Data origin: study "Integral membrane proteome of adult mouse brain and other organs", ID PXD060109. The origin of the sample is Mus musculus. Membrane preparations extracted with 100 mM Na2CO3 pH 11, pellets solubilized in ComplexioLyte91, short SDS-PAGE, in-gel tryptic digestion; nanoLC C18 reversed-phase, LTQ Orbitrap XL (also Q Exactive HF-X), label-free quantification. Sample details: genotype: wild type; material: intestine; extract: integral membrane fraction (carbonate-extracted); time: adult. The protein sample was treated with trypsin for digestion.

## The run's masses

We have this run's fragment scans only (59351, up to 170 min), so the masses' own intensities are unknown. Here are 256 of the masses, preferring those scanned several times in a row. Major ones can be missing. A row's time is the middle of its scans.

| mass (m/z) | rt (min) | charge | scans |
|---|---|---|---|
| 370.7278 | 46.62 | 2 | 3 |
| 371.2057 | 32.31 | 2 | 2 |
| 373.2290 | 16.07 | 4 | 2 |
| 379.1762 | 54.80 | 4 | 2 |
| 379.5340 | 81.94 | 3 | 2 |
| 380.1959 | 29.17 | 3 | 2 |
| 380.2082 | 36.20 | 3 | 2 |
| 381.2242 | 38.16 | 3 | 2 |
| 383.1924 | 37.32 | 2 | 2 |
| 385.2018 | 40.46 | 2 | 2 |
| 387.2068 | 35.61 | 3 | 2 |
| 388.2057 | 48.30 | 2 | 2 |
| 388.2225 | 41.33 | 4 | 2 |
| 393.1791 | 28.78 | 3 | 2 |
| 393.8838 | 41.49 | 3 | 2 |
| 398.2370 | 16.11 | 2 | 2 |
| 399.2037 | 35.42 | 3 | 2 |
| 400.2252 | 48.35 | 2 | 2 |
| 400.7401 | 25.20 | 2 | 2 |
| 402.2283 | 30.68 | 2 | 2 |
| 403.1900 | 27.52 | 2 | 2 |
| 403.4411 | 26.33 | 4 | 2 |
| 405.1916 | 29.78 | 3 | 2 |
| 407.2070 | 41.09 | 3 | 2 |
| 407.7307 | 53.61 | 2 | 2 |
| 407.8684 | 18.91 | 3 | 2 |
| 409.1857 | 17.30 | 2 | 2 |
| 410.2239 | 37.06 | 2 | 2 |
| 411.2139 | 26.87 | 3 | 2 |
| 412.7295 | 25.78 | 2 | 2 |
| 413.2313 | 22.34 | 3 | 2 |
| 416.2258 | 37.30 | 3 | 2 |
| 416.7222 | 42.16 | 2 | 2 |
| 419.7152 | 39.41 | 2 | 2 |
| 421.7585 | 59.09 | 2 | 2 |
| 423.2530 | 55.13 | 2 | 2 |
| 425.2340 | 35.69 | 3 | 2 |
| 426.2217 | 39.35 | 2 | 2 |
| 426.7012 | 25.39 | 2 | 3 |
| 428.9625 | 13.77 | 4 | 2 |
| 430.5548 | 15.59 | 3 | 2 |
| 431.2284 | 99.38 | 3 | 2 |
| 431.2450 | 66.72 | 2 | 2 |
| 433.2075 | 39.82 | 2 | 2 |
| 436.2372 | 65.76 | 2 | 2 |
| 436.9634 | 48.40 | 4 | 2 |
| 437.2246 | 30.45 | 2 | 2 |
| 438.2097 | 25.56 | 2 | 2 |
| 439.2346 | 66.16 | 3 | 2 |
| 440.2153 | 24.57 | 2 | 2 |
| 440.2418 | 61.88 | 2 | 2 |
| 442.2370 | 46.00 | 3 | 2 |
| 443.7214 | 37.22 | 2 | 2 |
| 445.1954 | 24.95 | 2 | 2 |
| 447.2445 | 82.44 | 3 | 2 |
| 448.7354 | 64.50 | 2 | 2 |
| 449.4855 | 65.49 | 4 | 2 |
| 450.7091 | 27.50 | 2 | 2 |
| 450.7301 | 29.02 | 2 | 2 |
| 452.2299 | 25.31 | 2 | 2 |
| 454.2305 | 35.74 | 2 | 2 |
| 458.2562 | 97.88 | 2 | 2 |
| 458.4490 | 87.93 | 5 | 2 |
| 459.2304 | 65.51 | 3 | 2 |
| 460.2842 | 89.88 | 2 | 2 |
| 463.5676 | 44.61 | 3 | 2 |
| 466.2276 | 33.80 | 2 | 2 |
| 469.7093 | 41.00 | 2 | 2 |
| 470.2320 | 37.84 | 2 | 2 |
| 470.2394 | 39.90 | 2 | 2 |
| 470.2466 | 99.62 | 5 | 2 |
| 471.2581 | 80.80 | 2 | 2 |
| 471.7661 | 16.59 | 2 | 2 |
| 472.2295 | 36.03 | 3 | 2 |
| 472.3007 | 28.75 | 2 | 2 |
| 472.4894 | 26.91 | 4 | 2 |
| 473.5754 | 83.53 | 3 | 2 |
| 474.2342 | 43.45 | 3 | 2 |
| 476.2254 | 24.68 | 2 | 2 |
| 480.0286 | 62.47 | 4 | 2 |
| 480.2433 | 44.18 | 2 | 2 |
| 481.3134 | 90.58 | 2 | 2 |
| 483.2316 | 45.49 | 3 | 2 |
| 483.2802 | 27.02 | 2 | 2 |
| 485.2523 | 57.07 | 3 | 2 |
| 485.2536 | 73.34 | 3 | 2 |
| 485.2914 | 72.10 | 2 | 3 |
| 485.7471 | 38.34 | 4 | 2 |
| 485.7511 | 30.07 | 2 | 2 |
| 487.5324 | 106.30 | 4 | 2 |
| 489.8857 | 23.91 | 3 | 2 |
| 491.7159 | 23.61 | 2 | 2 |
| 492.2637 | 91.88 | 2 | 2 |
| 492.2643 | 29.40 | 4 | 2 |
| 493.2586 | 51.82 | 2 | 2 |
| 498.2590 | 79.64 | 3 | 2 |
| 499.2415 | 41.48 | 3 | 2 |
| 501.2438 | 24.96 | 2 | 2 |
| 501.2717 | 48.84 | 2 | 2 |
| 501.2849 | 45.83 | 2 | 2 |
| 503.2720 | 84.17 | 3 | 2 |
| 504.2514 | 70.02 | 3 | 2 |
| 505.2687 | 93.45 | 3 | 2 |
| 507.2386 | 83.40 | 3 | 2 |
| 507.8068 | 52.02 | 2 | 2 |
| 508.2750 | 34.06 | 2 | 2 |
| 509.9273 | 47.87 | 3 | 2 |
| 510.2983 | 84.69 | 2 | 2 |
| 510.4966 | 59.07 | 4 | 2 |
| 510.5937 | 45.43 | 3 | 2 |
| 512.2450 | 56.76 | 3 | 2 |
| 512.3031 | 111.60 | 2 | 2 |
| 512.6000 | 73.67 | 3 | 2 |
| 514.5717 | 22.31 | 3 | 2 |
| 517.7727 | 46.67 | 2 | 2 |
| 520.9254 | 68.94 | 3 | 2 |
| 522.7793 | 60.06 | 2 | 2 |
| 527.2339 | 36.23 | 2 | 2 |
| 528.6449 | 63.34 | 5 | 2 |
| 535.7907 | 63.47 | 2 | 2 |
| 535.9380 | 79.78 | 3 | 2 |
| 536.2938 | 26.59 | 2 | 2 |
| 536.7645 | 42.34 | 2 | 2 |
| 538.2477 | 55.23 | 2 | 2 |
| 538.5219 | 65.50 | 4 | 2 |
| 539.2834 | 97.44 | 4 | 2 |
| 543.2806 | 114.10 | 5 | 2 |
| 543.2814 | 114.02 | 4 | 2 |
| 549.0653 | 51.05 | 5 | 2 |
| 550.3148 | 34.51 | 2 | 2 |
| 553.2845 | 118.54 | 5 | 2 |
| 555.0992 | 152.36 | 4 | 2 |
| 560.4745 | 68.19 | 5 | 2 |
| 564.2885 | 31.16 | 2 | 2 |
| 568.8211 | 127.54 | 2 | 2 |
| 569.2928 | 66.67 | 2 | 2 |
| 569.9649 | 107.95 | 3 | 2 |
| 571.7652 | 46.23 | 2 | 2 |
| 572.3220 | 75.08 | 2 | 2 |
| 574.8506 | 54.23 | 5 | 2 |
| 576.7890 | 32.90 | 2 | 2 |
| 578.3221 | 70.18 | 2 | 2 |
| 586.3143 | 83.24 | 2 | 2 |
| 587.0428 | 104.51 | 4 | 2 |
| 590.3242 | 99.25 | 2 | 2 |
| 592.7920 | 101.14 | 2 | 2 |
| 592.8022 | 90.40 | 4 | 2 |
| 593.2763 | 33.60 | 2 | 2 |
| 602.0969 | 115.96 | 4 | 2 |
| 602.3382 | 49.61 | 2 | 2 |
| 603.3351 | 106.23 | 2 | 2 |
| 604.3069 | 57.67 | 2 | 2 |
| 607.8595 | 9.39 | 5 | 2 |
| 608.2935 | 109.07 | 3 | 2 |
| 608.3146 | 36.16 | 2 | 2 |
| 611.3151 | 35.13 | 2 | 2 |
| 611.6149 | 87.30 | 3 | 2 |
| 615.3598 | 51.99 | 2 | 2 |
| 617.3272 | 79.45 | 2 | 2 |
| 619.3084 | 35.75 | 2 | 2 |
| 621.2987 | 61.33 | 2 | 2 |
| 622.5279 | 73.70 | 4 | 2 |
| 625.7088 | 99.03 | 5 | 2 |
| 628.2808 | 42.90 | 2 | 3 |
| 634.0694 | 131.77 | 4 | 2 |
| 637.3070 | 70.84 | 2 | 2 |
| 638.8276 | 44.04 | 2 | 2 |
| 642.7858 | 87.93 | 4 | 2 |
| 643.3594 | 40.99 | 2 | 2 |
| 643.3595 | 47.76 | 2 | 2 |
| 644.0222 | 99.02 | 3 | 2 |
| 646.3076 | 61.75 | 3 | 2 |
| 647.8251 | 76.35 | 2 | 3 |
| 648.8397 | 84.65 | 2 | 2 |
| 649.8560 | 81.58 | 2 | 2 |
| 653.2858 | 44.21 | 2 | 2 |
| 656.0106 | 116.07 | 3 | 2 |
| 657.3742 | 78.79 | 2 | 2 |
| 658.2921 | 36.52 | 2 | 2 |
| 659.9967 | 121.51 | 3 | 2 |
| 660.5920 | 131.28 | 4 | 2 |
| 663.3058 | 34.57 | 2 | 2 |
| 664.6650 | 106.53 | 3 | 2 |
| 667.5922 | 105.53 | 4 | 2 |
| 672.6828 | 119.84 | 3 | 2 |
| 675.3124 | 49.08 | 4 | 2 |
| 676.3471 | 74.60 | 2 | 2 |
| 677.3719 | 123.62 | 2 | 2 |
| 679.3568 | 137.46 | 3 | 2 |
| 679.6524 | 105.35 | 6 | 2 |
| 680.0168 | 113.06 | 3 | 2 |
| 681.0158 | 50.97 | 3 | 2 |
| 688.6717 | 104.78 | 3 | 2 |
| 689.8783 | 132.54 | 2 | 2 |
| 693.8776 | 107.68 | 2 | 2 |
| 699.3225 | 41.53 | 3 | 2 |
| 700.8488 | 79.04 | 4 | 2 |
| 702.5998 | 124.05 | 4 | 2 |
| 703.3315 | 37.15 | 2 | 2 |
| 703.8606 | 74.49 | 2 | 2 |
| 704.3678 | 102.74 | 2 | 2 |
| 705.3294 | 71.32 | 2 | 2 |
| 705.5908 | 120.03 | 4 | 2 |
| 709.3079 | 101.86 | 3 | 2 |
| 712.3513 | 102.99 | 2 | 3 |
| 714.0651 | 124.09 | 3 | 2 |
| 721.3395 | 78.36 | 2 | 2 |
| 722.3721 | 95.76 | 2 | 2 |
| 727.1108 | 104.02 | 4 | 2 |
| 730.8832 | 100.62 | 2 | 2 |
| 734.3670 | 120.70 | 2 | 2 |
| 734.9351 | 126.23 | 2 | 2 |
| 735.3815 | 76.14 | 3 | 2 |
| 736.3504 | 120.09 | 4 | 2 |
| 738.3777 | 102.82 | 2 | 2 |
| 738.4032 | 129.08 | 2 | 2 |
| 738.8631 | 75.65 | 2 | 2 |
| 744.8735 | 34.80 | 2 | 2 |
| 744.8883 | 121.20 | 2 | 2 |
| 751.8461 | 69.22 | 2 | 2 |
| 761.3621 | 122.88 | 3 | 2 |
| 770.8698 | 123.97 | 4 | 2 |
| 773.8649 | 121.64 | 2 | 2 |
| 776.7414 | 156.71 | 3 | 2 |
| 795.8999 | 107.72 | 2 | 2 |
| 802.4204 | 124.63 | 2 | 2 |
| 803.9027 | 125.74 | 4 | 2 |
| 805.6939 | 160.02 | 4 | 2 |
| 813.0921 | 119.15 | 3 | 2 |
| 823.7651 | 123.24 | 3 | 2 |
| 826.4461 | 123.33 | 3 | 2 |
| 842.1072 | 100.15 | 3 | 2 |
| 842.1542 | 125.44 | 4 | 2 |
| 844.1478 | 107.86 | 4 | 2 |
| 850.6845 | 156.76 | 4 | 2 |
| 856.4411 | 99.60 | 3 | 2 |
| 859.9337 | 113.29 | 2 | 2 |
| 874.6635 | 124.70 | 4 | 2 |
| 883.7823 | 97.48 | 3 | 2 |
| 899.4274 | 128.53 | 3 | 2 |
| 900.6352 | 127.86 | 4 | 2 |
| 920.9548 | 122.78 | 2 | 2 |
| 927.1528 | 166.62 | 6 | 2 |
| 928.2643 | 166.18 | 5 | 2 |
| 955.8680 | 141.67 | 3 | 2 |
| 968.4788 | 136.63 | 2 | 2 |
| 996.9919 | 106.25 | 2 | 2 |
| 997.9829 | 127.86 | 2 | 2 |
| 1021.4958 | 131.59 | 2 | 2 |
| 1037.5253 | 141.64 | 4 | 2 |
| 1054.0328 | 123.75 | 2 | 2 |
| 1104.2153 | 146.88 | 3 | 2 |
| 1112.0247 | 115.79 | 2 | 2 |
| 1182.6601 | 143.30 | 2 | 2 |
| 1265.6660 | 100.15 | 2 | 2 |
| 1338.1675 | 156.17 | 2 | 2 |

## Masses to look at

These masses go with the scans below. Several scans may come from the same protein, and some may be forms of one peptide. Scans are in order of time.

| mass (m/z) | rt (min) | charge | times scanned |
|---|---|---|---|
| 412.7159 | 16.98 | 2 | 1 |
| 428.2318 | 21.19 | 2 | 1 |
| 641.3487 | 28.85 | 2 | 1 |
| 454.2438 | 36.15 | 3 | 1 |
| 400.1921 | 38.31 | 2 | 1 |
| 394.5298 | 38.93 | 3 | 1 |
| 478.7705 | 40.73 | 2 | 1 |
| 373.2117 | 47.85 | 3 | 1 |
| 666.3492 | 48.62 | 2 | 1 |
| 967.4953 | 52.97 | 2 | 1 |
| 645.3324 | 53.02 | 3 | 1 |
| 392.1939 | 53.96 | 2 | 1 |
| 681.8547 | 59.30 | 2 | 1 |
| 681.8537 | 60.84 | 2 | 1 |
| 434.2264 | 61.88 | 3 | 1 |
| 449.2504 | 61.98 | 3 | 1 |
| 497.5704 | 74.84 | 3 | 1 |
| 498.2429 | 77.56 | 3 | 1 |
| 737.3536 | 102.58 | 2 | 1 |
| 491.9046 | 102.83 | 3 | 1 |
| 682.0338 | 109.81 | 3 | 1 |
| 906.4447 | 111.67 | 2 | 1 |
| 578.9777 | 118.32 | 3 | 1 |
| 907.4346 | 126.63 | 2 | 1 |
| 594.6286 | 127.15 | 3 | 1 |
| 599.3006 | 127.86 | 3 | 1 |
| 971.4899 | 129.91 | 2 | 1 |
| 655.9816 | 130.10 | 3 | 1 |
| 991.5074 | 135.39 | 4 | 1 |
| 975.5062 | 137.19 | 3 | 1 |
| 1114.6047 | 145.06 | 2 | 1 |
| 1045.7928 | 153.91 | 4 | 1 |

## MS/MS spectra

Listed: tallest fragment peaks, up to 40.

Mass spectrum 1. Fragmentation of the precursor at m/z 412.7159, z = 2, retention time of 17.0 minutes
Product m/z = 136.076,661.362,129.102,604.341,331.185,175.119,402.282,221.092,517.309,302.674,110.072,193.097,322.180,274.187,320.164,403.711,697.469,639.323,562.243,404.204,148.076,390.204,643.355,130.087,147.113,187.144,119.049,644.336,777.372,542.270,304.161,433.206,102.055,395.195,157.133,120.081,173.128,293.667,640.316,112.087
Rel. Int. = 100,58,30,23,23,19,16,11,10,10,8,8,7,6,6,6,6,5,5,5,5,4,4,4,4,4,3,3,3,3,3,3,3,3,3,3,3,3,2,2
Possible peptides:
1. YGSDKVR: 99%
Ion assignments:
  175.119 y1
  274.187 y2
  402.282 y3
  517.309 y4
  604.341 y5
  302.674 y5^2
  661.362 y6
  331.185 y6^2
  221.092 b2
  293.667 y5-18^2
  643.355 y6-18
  644.336 y6-17
  322.180 y6-18^2
  193.097 a2
  403.711 p-18^2
  404.204 p-17^2
  112.087 imm. R-17
  136.076 imm. Y

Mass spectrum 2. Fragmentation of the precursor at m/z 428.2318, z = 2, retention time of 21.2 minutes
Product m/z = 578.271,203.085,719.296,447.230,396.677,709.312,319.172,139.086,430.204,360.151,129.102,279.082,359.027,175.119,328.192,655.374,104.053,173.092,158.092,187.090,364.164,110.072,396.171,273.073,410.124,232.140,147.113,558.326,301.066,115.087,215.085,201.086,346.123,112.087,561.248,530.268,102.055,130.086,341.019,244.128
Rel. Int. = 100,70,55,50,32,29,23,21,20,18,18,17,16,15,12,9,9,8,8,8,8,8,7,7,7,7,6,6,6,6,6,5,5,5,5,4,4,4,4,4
Possible peptides:
1. AEPAAATPK: 90%
Ion assignments:
  147.113 y1
  558.326 y6
  655.374 y7
  328.192 y7^2
  201.086 b2
  129.102 y1-18
  130.086 y1-17
  173.092 a2
  102.055 imm. E
Likely also present: M[+15.9949]MMQSGR (2+, m/z 428.68): y1 175.119, y2 232.140, b2 279.082, y3 319.172, b3 410.124, y4 447.230, y5 578.271, y6 709.312

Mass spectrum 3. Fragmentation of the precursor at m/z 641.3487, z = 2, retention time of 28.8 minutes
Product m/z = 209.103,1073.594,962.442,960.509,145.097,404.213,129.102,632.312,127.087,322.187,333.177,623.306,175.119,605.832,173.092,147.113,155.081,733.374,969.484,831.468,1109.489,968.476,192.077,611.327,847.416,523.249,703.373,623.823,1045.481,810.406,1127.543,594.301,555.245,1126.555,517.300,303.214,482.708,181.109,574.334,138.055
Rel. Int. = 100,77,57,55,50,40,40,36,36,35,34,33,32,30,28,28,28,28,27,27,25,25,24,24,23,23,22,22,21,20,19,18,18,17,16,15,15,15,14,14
Possible peptides:
1. AHLEKESIAQR: 99%
Ion assignments:
  175.119 y1
  574.334 y5
  703.373 y6
  831.468 y7
  960.509 y8
  1073.594 y9
  605.832 y10^2
  209.103 b2
  322.187 b3
  181.109 a2
Likely also present: TAM[+15.9949]DNSEIAGEK (2+, m/z 641.29): y1 147.113, b2 173.092, y3 333.177, y4 404.213, y5 517.300, y7 733.374, y8 847.416, y9 962.442

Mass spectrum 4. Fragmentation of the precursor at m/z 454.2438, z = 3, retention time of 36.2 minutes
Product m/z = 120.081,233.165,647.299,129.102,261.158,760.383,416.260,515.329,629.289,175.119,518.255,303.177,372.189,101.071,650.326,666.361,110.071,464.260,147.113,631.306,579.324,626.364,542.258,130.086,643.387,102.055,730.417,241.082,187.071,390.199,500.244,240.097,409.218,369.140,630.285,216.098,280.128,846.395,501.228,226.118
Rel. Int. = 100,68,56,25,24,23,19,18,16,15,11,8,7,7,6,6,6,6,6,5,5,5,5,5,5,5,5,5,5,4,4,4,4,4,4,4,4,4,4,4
Possible peptides:
1. EK[+57.0215]GSTASQVLQR: 45%
2. [+57.0215]-EKGSTASQVLQR: 35%
3. E[+57.0215]KGSTASQVLQR: 10%
Ion assignments (best match):
  175.119 y1
  303.177 y2
  416.260 y3
  515.329 y4
  643.387 y5
  730.417 y6
  372.189 b3
  631.306 b6
  846.395 b8
  626.364 y5-17
  542.258 b5-18
  102.055 a1
  101.071 imm. Q

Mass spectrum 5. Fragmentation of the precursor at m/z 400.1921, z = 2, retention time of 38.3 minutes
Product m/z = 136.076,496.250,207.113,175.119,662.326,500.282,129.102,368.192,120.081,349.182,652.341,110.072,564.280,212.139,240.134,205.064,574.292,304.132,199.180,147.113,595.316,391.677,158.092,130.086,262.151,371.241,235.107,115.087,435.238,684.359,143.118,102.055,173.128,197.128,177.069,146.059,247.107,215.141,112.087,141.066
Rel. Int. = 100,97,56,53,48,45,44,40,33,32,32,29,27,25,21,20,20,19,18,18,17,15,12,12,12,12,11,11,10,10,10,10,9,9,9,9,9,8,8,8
Possible peptides:
1. M[+15.9949]GVFSSR: 99%
Ion assignments:
  175.119 y1
  262.151 y2
  349.182 y3
  496.250 y4
  595.316 y5
  652.341 y6
  205.064 b2
  304.132 b3
  158.092 y1-17
  141.066 b2-64
  240.134 b3-64
  177.069 a2
  368.192 p-64^2
  391.677 p-17^2
  112.087 imm. R-17
  120.081 imm. F

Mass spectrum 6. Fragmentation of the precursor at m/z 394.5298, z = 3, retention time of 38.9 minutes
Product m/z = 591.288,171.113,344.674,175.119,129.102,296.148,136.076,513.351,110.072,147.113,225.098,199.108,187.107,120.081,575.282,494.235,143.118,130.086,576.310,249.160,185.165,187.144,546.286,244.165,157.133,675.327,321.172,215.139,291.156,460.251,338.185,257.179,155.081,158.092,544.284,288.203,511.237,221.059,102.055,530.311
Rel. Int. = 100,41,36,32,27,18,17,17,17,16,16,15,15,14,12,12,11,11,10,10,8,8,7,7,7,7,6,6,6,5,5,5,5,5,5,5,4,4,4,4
Possible peptides:
1. GIRDTQC[+57.0215]GFK: 90%
Ion assignments:
  147.113 y1
  511.237 y4
  171.113 b2
  129.102 y1-18
  130.086 y1-17
  143.118 a2
  591.288 p^2
  120.081 imm. F

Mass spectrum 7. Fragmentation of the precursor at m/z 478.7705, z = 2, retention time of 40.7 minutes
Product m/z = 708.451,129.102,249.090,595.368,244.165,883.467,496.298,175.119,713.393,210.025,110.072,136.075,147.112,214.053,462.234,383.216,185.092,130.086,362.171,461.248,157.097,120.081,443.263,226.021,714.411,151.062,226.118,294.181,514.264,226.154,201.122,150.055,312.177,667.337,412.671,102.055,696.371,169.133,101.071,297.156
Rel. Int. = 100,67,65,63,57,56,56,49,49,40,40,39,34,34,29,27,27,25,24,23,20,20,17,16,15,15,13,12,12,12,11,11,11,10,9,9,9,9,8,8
Possible peptides:
1. TM[+15.9949]LVIAHR: 99%
Ion assignments:
  175.119 y1
  312.177 y2
  383.216 y3
  496.298 y4
  595.368 y5
  708.451 y6
  249.090 b2
  362.171 b3
  461.248 b4
  185.092 b2-64
  110.072 imm. H

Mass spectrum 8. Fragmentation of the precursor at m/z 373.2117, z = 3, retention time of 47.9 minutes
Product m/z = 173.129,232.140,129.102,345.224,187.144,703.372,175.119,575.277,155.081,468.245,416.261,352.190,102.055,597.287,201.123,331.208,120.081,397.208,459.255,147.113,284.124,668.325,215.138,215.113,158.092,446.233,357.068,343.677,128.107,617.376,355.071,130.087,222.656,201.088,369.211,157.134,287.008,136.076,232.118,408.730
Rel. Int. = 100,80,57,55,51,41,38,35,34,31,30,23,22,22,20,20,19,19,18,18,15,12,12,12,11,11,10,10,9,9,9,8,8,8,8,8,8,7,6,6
Possible peptides:
1. SITLKEDGVR: 98%
Ion assignments:
  175.119 y1
  331.208 y3
  446.233 y4
  575.277 y5
  703.372 y6
  352.190 y6^2
  408.730 y7^2
  459.255 y8^2
  201.123 b2
  158.092 y1-17
  343.677 y6-17^2
  173.129 a2
  102.055 imm. E

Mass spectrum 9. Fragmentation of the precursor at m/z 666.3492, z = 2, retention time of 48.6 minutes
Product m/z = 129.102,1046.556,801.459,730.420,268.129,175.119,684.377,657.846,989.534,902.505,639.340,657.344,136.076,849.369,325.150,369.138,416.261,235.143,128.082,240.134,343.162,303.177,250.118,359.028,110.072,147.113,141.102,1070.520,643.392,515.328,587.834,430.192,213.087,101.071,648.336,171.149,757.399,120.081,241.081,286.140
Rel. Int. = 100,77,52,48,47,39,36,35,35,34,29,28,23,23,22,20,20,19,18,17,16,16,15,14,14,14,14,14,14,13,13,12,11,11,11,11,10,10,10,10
Possible peptides:
1. [+27.9949]-EKGSTASQVLQR: 90%
Ion assignments:
  175.119 y1
  303.177 y2
  416.261 y3
  515.328 y4
  643.392 y5
  730.420 y6
  801.459 y7
  902.505 y8
  989.534 y9
  1046.556 y10
  587.834 y11^2
  286.140 b2
  343.162 b3
  430.192 b4
  268.129 b2-18
  325.150 b3-18
  657.344 p-18^2
  101.071 imm. Q
  657.846 p-18^2+i

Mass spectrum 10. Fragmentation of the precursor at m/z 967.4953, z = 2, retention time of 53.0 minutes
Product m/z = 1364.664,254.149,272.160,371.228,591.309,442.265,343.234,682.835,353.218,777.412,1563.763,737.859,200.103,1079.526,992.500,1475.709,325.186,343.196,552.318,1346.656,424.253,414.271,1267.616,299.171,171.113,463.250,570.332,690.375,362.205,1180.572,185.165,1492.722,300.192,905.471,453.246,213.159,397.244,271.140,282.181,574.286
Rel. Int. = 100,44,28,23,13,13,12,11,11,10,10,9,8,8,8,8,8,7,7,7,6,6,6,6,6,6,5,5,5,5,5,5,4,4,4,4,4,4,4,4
Possible peptides:
1. ASLVAQPSTSSQSVQTSGAK: 99%
Ion assignments:
  362.205 y4
  463.250 y5
  591.309 y6
  690.375 y7
  777.412 y8
  905.471 y9
  992.500 y10
  1079.526 y11
  1180.572 y12
  1267.616 y13
  1364.664 y14
  682.835 y14^2
  1492.722 y15
  1563.763 y16
  272.160 b3
  371.228 b4
  442.265 b5
  574.286 y6-17
  1346.656 y14-18
  1475.709 y15-17
  737.859 y15-18^2
  254.149 b3-18
  353.218 b4-18
  424.253 b5-18
  552.318 b6-18
  343.234 a4
  414.271 a5
  171.113 int(VA)
  185.165 int(LV-28)
  200.103 int(AQ)
  213.159 int(LV)
  282.181 int(SLV-18)
  299.171 int(VAQ)
  300.192 int(SLV)

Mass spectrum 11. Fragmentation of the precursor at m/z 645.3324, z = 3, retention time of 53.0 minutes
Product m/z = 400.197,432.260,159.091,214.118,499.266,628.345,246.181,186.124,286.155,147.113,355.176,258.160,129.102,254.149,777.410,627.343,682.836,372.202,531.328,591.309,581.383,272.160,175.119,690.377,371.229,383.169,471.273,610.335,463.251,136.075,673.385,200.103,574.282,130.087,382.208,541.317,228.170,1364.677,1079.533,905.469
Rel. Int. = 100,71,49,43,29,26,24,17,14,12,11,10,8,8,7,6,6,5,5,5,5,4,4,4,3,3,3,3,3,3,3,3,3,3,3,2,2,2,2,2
Same neutral mass as scan 10, at another charge and at about the same time. The peaks in common include that scan's y5, y6, y7, y8, y9, y11, y14 and y14^2.
Possible peptides:
1. ASLVAQPSTSSQSVQTSGAK: 90%
Ion assignments:
  147.113 y1
  463.251 y5
  591.309 y6
  690.377 y7
  777.410 y8
  905.469 y9
  1079.533 y11
  1364.677 y14
  682.836 y14^2
  272.160 b3
  371.229 b4
  129.102 y1-18
  130.087 y1-17
  574.282 y6-17
  254.149 b3-18

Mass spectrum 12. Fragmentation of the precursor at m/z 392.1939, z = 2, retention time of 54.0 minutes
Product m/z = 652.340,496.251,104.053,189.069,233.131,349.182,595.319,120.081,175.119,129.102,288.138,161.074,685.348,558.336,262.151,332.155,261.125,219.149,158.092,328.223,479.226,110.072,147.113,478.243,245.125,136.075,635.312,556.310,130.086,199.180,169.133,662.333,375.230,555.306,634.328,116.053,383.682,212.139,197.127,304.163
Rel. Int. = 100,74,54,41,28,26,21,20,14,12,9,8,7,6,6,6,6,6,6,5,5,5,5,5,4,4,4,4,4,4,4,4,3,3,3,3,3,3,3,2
Relative to scan 5, the neutral mass is about 16.00 Da lighter. Recurring here: scan 5's y1, y2, y3, y4, y5 and y6. Moved by the same mass: that scan's b2 to 189.069, b3 to 288.138.
Possible peptides:
1. MGVFSSR: 99%
Ion assignments:
  175.119 y1
  262.151 y2
  349.182 y3
  496.251 y4
  595.319 y5
  652.340 y6
  189.069 b2
  288.138 b3
  158.092 y1-17
  245.125 y2-17
  332.155 y3-17
  478.243 y4-18
  479.226 y4-17
  634.328 y6-18
  635.312 y6-17
  161.074 a2
  383.682 p-17^2
  304.163 int(GVF)
  104.053 imm. M
  120.081 imm. F

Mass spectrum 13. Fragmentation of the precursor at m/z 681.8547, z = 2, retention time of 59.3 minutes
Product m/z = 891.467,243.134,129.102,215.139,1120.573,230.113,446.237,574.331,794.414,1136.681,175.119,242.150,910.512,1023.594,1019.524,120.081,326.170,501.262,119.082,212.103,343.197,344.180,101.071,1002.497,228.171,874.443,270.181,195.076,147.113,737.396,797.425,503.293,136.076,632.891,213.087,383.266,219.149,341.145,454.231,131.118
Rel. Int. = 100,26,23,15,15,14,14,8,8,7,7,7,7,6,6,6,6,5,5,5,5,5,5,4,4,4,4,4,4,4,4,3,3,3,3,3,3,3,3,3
Possible peptides:
1. IQ[+0.9840]TQPGYANTLR: 98%
Ion assignments:
  175.119 y1
  503.293 y4
  574.331 y5
  737.396 y6
  794.414 y7
  891.467 y8
  446.237 y8^2
  1019.524 y9
  1120.573 y10
  243.134 b2
  344.180 b3
  874.443 y8-17
  1002.497 y9-17
  501.262 y9-18^2
  326.170 b3-18
  454.231 b4-18
  215.139 a2
  212.103 int(TQ-18)
  230.113 int(TQ)
  101.071 imm. Q
  136.076 imm. Y

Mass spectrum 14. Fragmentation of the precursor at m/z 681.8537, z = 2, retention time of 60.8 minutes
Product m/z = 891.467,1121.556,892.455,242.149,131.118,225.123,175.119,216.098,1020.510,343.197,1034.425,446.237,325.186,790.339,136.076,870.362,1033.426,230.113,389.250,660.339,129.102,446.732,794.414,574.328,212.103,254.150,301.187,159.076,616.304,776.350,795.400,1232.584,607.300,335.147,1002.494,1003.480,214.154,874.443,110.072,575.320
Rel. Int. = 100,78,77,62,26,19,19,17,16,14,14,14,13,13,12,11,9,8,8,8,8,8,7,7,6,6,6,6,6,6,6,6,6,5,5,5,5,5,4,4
Same precursor as scan 13, but 2 min later. A modification may sit on another residue here, which would move the fragments between the two sites. Shared peaks include scan 13's y1, y5, y7, y8 and y8^2.
Possible peptides:
1. IQTQ[+0.9840]PGYANTLR: 70%
2. IQTQPGYAN[+0.9840]TLR: 30%
Ion assignments (best match):
  175.119 y1
  389.250 y3
  574.328 y5
  794.414 y7
  891.467 y8
  446.237 y8^2
  1020.510 y9
  1121.556 y10
  242.149 b2
  343.197 b3
  874.443 y8-17
  1002.494 y9-18
  1003.480 y9-17
  1232.584 y11-17
  616.304 y11-18^2
  225.123 b2-17
  325.186 b3-18
  214.154 a2
  212.103 int(QT-18)
  216.098 int(NT)
  230.113 int(QT)
  136.076 imm. Y

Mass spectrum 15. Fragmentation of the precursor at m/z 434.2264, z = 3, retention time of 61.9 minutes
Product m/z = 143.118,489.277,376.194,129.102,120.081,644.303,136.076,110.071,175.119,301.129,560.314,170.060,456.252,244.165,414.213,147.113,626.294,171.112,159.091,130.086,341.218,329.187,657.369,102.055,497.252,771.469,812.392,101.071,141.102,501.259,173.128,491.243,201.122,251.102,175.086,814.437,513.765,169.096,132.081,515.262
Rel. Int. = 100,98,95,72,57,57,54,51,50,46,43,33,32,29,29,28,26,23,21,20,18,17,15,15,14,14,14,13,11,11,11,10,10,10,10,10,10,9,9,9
Possible peptides:
1. YHLTEPALSNR: 99%
Ion assignments:
  175.119 y1
  376.194 y3
  489.277 y4
  560.314 y5
  657.369 y6
  329.187 y6^2
  301.129 b2
  414.213 b3
  515.262 b4
  644.303 b5
  812.392 b7
  497.252 b4-18
  626.294 b5-18
  141.102 int(PA-28)
  169.096 int(PA)
  173.128 int(LS-28)
  201.122 int(LS)
  102.055 imm. E
  110.071 imm. H
  136.076 imm. Y

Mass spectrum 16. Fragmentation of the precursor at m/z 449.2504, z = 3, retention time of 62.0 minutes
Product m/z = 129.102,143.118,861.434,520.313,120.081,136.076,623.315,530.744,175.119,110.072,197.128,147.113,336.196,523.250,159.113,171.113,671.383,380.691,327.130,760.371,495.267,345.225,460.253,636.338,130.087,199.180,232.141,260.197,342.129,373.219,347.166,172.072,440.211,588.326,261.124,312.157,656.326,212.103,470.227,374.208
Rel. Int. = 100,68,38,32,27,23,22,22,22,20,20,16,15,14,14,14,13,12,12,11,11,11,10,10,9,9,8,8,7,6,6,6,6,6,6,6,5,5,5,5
Possible peptides:
1. AVSVKPEDPYLK: 99%
Ion assignments:
  147.113 y1
  260.197 y2
  520.313 y4
  861.434 y7
  495.267 y8^2
  171.113 b2
  129.102 y1-18
  130.087 y1-17
  143.118 a2
  342.129 int(PED)
  374.208 int(PYL)
  470.227 int(KPED)
  136.076 imm. Y

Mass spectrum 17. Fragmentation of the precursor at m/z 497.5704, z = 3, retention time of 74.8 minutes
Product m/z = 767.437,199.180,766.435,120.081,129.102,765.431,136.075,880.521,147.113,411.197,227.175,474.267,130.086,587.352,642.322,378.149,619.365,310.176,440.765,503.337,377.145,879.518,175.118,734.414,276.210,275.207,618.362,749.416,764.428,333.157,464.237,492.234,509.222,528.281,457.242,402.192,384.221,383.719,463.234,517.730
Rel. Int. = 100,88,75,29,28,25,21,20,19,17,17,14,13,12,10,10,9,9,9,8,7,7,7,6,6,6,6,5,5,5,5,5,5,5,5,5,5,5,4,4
Possible peptides:
1. M[+15.9949]YKEE[-18.0106]GLNAFYK: 20%
2. M[+15.9949]YKE[-18.0106]EGLNAFYK: 20%
Ion assignments (best match):
  147.113 y1
  310.176 y2
  457.242 y3
  528.281 y4
  642.322 y5
  517.730 b9^2
  129.102 y1-18
  130.086 y1-17
  509.222 b9-17^2
  120.081 imm. F
  136.075 imm. Y

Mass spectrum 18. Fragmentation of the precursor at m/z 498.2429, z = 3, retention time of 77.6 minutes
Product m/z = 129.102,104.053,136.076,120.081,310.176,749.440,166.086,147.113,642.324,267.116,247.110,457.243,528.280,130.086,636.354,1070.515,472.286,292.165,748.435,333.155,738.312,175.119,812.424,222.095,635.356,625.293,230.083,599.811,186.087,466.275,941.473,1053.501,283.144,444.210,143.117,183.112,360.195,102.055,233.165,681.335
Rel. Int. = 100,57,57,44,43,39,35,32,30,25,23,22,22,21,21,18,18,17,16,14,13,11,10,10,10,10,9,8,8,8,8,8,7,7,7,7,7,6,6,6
Possible peptides:
1. MYKEEGLNAFYK: 99%
Ion assignments:
  147.113 y1
  310.176 y2
  457.243 y3
  528.280 y4
  642.324 y5
  812.424 y7
  941.473 y8
  1070.515 y9
  599.811 y10^2
  681.335 y11^2
  738.312 b6
  129.102 y1-18
  130.086 y1-17
  292.165 y2-18
  625.293 y5-17
  267.116 a2
  186.087 int(NA)
  333.155 int(NAF)
  444.210 int(KEEG)
  102.055 imm. E
  104.053 imm. M
  120.081 imm. F
  136.076 imm. Y

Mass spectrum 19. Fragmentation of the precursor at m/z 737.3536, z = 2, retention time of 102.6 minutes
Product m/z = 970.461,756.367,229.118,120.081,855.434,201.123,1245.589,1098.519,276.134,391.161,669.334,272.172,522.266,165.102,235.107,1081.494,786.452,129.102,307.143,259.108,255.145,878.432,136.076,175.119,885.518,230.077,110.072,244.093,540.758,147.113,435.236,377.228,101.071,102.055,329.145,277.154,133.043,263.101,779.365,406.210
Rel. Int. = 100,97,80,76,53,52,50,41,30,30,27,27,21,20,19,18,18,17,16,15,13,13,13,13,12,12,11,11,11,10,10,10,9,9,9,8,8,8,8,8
Possible peptides:
1. VEFQDVSFSYPR: 99%
Ion assignments:
  175.119 y1
  272.172 y2
  435.236 y3
  522.266 y4
  669.334 y5
  756.367 y6
  855.434 y7
  970.461 y8
  1098.519 y9
  1245.589 y10
  229.118 b2
  255.145 y2-17
  1081.494 y9-17
  540.758 y9-18^2
  201.123 a2
  235.107 int(SF)
  244.093 int(QD)
  276.134 int(FQ)
  391.161 int(FQD)
  101.071 imm. Q
  102.055 imm. E
  120.081 imm. F
  136.076 imm. Y

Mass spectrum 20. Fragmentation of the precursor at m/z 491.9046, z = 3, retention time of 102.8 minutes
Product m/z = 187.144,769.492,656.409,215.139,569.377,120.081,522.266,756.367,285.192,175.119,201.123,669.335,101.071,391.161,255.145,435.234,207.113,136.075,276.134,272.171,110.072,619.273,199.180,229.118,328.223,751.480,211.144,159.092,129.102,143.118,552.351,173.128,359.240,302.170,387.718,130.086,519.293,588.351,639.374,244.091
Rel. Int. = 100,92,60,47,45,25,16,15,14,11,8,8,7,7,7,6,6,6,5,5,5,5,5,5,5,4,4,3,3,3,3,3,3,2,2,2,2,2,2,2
The same neutral mass as scan 19, at another charge and at about the same time. Recurring here: that scan's b2, y1, y2, y3, y4, y5 and y6.
Possible peptides:
1. VEFQDVSFSYPR: 99%
Ion assignments:
  175.119 y1
  272.171 y2
  435.234 y3
  522.266 y4
  669.335 y5
  756.367 y6
  229.118 b2
  619.273 b5
  255.145 y2-17
  201.123 a2
  391.161 int(FQD)
  101.071 imm. Q
  120.081 imm. F
  136.075 imm. Y
Likely also present: TLLSPLLAR (2+, m/z 492.32): b2 215.139, b3 328.223, y3 359.240, y5 569.377, y6 656.409, y7 769.492

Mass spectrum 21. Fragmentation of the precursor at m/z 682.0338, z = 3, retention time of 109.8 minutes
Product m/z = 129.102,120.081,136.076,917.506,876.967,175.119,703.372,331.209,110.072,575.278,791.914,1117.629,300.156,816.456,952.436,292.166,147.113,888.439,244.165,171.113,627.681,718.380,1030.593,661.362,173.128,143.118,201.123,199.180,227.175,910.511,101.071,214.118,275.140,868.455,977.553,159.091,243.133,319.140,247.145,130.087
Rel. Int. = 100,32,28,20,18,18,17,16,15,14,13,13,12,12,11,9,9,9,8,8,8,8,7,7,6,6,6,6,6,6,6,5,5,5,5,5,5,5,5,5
Against scan 8, the neutral mass is about 926.47 Da heavier. The peaks in common include scan 8's y1, y3, y5 and y6.
Possible peptides:
1. YKGIFNGFSITLKEDGVR: 99%
Ion assignments:
  175.119 y1
  331.209 y3
  575.278 y5
  703.372 y6
  816.456 y7
  917.506 y8
  1030.593 y9
  1117.629 y10
  661.362 y12^2
  718.380 y13^2
  791.914 y14^2
  876.967 y16^2
  627.681 y17^3
  292.166 b2
  868.455 y16-17^2
  275.140 b2-17
  143.118 int(GI-28)
  171.113 int(GI)
  173.128 int(SI-28)
  201.123 int(SI)
  319.140 int(FNG)
  120.081 imm. F
  136.076 imm. Y

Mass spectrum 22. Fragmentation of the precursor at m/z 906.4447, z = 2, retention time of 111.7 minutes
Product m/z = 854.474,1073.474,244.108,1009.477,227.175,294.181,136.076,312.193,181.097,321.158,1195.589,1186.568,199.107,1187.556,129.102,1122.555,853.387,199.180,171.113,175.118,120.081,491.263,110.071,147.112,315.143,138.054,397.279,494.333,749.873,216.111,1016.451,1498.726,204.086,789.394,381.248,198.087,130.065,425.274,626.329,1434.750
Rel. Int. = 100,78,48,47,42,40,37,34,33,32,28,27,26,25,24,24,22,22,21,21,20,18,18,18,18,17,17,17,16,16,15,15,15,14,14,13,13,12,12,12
Possible peptides:
1. GWAPTLIGYSM[+15.9949]QGLC[+71.0371]K: 90%
Ion assignments:
  147.112 y1
  321.158 y2
  491.263 y4
  853.387 y7
  1016.451 y8
  1073.474 y9
  1186.568 y10
  244.108 b2
  315.143 b3
  626.329 b6
  129.102 y1-18
  789.394 y7-64
  1009.477 y9-64
  1122.555 y10-64
  216.111 a2
  294.181 int(PTL-18)
  312.193 int(PTL)
  425.274 int(PTLI)
  136.076 imm. Y

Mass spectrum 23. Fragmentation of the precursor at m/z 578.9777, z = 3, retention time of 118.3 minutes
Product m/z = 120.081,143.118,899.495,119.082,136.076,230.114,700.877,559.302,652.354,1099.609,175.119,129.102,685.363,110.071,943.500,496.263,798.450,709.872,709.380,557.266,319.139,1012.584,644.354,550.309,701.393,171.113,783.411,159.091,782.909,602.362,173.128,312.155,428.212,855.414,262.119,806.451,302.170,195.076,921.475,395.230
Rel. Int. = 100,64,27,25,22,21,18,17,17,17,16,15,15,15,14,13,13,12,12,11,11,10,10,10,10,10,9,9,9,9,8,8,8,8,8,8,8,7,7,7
Possible peptides:
1. GIFNGFSITLKED[-18.0106]GVR: 70%
2. GIFNGFSITLKE[-18.0106]DGVR: 20%
Ion assignments (best match):
  175.119 y1
  557.266 y5
  685.363 y6
  798.450 y7
  899.495 y8
  1012.584 y9
  1099.609 y10
  550.309 y10^2
  652.354 y12^2
  709.380 y13^2
  782.909 y14^2
  171.113 b2
  143.118 a2
  262.119 int(FN)
  302.170 int(SIT)
  319.139 int(FNG)
  120.081 imm. F
  783.411 y14^2+i

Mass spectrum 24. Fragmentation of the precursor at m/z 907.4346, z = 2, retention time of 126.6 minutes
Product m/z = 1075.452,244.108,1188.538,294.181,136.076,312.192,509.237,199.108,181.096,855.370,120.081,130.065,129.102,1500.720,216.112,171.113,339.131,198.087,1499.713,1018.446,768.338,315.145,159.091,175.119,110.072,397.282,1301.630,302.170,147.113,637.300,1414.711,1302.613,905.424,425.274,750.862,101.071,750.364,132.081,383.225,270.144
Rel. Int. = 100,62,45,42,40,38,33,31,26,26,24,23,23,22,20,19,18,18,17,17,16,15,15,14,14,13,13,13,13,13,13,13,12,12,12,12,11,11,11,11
Possible peptides: not identified

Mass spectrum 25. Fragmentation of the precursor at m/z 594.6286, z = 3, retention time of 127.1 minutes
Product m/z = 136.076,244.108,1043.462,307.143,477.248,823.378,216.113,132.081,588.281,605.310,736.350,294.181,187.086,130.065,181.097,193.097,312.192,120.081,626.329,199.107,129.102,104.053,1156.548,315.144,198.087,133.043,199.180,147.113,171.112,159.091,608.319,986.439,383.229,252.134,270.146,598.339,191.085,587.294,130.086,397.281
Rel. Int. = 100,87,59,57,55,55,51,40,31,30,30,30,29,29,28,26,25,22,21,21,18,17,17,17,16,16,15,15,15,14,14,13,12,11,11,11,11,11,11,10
Relative to scan 22, this peptide measures about 30.01 Da lighter. Shared peaks include that scan's b2, b3, b6 and y1. Moved by the same mass: scan 22's y7 to 823.378, y8 to 986.439, y9 to 1043.462, y10 to 1156.548.
Possible peptides:
1. GWAPTLIGYSMQGLC[+57.0215]K: 99%
Ion assignments:
  147.113 y1
  307.143 y2
  477.248 y4
  605.310 y5
  736.350 y6
  823.378 y7
  986.439 y8
  1043.462 y9
  1156.548 y10
  244.108 b2
  315.144 b3
  626.329 b6
  129.102 y1-18
  130.086 y1-17
  588.281 y5-17
  608.319 b6-18
  216.113 a2
  171.112 int(IG)
  181.097 int(PT-18)
  199.107 int(PT)
  252.134 int(APT-18)
  270.146 int(APT)
  294.181 int(PTL-18)
  312.192 int(PTL)
  383.229 int(APTL)
  104.053 imm. M
  133.043 imm. C(cam)
  136.076 imm. Y
  159.091 imm. W

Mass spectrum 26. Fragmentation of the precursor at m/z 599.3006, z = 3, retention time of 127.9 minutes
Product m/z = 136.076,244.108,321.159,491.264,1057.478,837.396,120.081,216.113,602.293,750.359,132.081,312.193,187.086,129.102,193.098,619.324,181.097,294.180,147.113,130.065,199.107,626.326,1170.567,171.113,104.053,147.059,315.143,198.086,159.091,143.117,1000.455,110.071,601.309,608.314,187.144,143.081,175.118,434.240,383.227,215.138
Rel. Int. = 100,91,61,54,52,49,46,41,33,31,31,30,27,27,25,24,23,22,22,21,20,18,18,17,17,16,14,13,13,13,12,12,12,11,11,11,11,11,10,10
Compared with scan 25, the neutral mass is about 14.02 Da heavier. Recurring here: scan 25's b2, b3, b6 and y1. Shifted by that mass: scan 25's y2 to 321.159, y4 to 491.264, y5 to 619.324, y6 to 750.359, y7 to 837.396.
Possible peptides:
1. GWAPTLIGYSMQGLC[+71.0371]K: 90%
Ion assignments:
  147.113 y1
  321.159 y2
  434.240 y3
  491.264 y4
  619.324 y5
  750.359 y6
  837.396 y7
  1000.455 y8
  1057.478 y9
  1170.567 y10
  244.108 b2
  315.143 b3
  626.326 b6
  129.102 y1-18
  602.293 y5-17
  608.314 b6-18
  216.113 a2
  143.117 int(IG-28)
  171.113 int(IG)
  181.097 int(PT-18)
  187.144 int(TL-28)
  199.107 int(PT)
  215.138 int(TL)
  294.180 int(PTL-18)
  312.193 int(PTL)
  383.227 int(APTL)
  104.053 imm. M
  136.076 imm. Y
  159.091 imm. W

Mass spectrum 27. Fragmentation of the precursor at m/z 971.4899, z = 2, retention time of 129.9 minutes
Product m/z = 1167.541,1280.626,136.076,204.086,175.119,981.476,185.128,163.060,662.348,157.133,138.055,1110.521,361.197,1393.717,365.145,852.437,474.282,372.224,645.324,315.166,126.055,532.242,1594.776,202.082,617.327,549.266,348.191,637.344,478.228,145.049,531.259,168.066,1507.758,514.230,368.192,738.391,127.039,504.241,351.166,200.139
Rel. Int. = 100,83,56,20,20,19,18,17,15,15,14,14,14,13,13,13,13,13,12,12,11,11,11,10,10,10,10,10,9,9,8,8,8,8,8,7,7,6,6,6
Possible peptides:
1. ALYSNILGEENTYLWR: 99%
Ion assignments:
  175.119 y1
  361.197 y2
  474.282 y3
  637.344 y4
  738.391 y5
  852.437 y6
  981.476 y7
  1110.521 y8
  1167.541 y9
  1280.626 y10
  1393.717 y11
  1507.758 y12
  1594.776 y13
  185.128 b2
  348.191 b3
  549.266 b5
  662.348 b6
  531.259 b5-18
  532.242 b5-17
  645.324 b6-17
  157.133 a2
  202.082 int(SN)
  315.166 int(SNI)
  365.145 int(YSN)
  478.228 int(LYSN)
  136.076 imm. Y

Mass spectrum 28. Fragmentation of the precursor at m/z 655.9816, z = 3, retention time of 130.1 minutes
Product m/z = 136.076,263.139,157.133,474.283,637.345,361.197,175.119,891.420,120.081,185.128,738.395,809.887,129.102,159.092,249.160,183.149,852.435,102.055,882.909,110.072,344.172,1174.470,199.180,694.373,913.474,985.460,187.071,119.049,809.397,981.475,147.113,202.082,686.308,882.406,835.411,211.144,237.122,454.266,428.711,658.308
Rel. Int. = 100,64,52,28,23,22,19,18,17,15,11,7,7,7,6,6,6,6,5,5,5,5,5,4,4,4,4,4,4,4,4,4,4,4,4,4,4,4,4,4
Relative to scan 27, this peptide measures about 23.96 Da heavier. The peaks in common include that scan's b2, y1, y2, y3, y4, y5, y6 and y7.
Possible peptides:
1. ALYSNILGEENTYLWR plus an aluminium ion in place of three protons (+23.958 Da), site not determined: 90%
Ion assignments:
  175.119 y1
  361.197 y2
  474.283 y3
  637.345 y4
  738.395 y5
  852.435 y6
  981.475 y7
  809.887 y13^2
  891.420 y14^2
  185.128 b2
  985.460 b9
  344.172 y2-17
  835.411 y6-17
  1174.470 y9-17
  882.406 y14-18^2
  882.909 y14-17^2
  157.133 a2
  202.082 int(SN)
  102.055 imm. E
  136.076 imm. Y
  159.092 imm. W

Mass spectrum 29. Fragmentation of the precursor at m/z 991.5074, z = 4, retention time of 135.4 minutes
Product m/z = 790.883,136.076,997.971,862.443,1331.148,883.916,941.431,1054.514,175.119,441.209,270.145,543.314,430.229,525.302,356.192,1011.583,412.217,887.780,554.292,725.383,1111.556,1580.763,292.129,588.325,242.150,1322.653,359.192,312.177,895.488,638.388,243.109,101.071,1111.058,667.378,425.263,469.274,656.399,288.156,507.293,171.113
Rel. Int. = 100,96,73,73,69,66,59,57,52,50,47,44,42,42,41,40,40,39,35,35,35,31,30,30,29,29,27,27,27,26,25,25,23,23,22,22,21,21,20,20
Possible peptides:
1. STVAALLQNLYQPTGGQLLLDGEPLTEYDHHYLHR: 99%
Ion assignments:
  175.119 y1
  312.177 y2
  425.263 y3
  588.325 y4
  725.383 y5
  862.443 y6
  1580.763 y12
  790.883 y12^2
  883.916 y14^2
  941.431 y15^2
  997.971 y16^2
  1054.514 y17^2
  1111.058 y18^2
  1331.148 y23^2
  887.780 y23^3
  288.156 b3
  359.192 b4
  430.229 b5
  543.314 b6
  656.399 b7
  1011.583 b10
  1322.653 y23-17^2
  270.145 b3-18
  412.217 b5-18
  525.302 b6-18
  638.388 b7-18
  171.113 int(VA)
  242.150 int(LQ)
  243.109 int(QN)
  292.129 int(YQ)
  356.192 int(LQN)
  441.209 int(PTGGQ)
  469.274 int(LLQN)
  554.292 int(PTGGQL)
  101.071 imm. Q
  136.076 imm. Y
  1111.556 y18^2+i

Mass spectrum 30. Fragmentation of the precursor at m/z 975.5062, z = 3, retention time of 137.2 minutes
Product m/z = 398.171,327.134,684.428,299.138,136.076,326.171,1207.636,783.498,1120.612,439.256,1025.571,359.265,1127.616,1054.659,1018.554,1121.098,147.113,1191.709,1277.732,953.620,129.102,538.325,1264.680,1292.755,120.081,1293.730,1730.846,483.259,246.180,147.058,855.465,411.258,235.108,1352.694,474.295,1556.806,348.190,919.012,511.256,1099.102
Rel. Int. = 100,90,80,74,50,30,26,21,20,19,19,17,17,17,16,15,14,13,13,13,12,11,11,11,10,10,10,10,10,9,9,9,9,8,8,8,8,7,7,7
Possible peptides: unknown

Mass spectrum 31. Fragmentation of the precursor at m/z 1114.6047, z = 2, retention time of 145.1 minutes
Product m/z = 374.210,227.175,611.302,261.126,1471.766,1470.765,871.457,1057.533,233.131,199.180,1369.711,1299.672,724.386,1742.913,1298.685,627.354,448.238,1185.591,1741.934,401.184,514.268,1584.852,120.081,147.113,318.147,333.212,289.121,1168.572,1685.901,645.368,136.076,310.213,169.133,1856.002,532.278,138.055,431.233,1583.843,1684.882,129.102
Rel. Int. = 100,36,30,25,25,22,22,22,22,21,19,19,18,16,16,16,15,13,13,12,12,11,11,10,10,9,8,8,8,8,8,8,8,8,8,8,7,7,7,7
Possible peptides:
1. IIM[+15.9949]IGTLTALQWFIYDSVK: 99%
Ion assignments:
  147.113 y1
  333.212 y3
  448.238 y4
  611.302 y5
  724.386 y6
  871.457 y7
  1057.533 y8
  1185.591 y9
  1298.685 y10
  1369.711 y11
  1470.765 y12
  1583.843 y13
  1684.882 y14
  227.175 b2
  374.210 b3
  645.368 b6
  129.102 y1-18
  1168.572 y9-17
  310.213 b3-64
  627.354 b6-18
  199.180 a2
  233.131 int(IM[+15.9949]-28)
  261.126 int(IM[+15.9949])
  318.147 int(M[+15.9949]IG)
  431.233 int(IM[+15.9949]IG)
  120.081 imm. F
  136.076 imm. Y
  1471.766 y12+i
  1584.852 y13+i

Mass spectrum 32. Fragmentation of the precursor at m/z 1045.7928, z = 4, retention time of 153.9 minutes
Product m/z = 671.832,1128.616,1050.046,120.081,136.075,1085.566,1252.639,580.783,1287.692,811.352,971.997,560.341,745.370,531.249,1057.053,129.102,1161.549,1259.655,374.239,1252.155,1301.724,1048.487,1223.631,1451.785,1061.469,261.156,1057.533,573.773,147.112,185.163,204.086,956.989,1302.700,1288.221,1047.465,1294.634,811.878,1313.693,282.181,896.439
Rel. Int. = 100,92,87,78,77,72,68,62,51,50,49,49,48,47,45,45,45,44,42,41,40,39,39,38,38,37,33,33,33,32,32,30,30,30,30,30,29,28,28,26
Possible peptides:
1. SE[+14.0157]C[+57.0215]TKAEQLVVTFVAGYIAGVFC[+57.0215]AIVSHPADSVVSVLNK: 10%
2. SEC[+57.0215]TKAE[+14.0157]QLVVTFVAGYIAGVFC[+57.0215]AIVSHPADSVVSVLNK: 10%
3. SEC[+57.0215]TK[+14.0157]AEQLVVTFVAGYIAGVFC[+57.0215]AIVSHPADSVVSVLNK: 10%
Ion assignments (best match):
  147.112 y1
  261.156 y2
  374.239 y3
  560.341 y5
  1128.616 y11
  1451.785 y14
  971.997 y18^2
  1050.046 y20^2
  1085.566 y21^2
  1223.631 y23^2
  1252.155 y24^2
  531.249 b9^2
  580.783 b10^2
  129.102 y1-18
  671.832 b12-18^2
  745.370 b13-18^2
  120.081 imm. F
  136.075 imm. Y

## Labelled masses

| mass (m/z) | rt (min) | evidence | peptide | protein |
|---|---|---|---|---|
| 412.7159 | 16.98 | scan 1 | YGSDKVR | Alg5 |
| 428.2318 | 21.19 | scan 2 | AEPAAATPK | Saysd1 |
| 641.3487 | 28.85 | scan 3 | AHLEKESIAQR | Alg5 |
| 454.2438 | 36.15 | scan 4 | EK[+57.0215]GSTASQVLQR (site uncertain) | Slc25a3 |
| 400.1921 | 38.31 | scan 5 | M[+15.9949]GVFSSR | Alg5 |
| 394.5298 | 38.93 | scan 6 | GIRDTQC[+57.0215]GFK | Alg5 |
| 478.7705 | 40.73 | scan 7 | TM[+15.9949]LVIAHR | Tap2 |
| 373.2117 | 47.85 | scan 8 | SITLKEDGVR | Slc25a3 |
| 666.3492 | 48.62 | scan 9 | [+27.9949]-EKGSTASQVLQR | Slc25a3 |
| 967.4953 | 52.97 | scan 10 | ASLVAQPSTSSQSVQTSGAK | Saysd1 |
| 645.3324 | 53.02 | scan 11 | ASLVAQPSTSSQSVQTSGAK | Saysd1 |
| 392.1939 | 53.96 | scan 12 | MGVFSSR | Alg5 |
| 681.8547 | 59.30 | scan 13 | IQ[+0.9840]TQPGYANTLR | Slc25a3 |
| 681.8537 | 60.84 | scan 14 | IQTQ[+0.9840]PGYANTLR (site uncertain) | Slc25a3 |
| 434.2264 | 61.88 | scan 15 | YHLTEPALSNR | Smpd4 |
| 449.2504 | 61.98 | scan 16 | AVSVKPEDPYLK | Ifit1bl2 |
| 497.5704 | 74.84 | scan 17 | M[+15.9949]YKEE[-18.0106]GLNAFYK (only a guess) | Slc25a3, if the peptide is right |
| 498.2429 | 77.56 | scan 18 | MYKEEGLNAFYK | Slc25a3 |
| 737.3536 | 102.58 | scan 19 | VEFQDVSFSYPR | Tap2 |
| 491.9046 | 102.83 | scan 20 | VEFQDVSFSYPR | Tap2 |
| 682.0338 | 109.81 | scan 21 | YKGIFNGFSITLKEDGVR | Slc25a3 |
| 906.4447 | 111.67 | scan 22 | GWAPTLIGYSM[+15.9949]QGLC[+71.0371]K | Slc25a3 |
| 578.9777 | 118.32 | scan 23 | GIFNGFSITLKED[-18.0106]GVR (site uncertain) | Slc25a3 |
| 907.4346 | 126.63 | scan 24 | not assigned | - |
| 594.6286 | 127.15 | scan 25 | GWAPTLIGYSMQGLC[+57.0215]K | Slc25a3 |
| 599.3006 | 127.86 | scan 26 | GWAPTLIGYSMQGLC[+71.0371]K | Slc25a3 |
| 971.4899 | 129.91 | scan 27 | ALYSNILGEENTYLWR | Slc25a3 |
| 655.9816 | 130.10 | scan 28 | ALYSNILGEENTYLWR with an aluminium ion in place of three protons (+23.958 Da) (unlocalised) | Slc25a3 |
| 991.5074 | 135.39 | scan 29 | STVAALLQNLYQPTGGQLLLDGEPLTEYDHHYLHR | Tap2 |
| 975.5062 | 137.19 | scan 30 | not assigned | - |
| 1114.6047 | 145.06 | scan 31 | IIM[+15.9949]IGTLTALQWFIYDSVK | Slc25a3 |
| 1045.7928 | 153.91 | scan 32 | SE[+14.0157]C[+57.0215]TKAEQLVVTFVAGYIAGVFC[+57.0215]AIVSHPADSVVSVLNK (only a guess) | Slc25a3, if the peptide is right |

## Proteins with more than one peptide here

- Scans 1, 3, 5, 6 and 12: 4 peptides of Dolichyl-phosphate beta-glucosyltransferase (Alg5, Q9DB25). These scans cover residues 127-133, 149-155, 198-208 and 230-239 of its 324 residues.
- Scans 2, 10 and 11: 2 peptides of SAYSvFN domain-containing protein 1 (Saysd1, Q8K190). These scans cover residues 15-43 of its 188 residues.
- Scans 4, 8, 9, 13, 14, 18, 21, 22, 23, 25, 26, 27, 28 and 31: 9 peptides of Solute carrier family 25 member 3 (Slc25a3, Q8VEM8). These scans cover residues 95-112, 117-132, 141-156, 185-196, 202-213, 289-300 and 314-332 of its 357 residues. Scans 17 and 32 may belong here too.
- Scans 7, 19, 20 and 29: 3 peptides of Antigen peptide transporter 2 (Tap2, P36371). These scans cover residues 467-478, 509-543 and 654-661 of its 702 residues.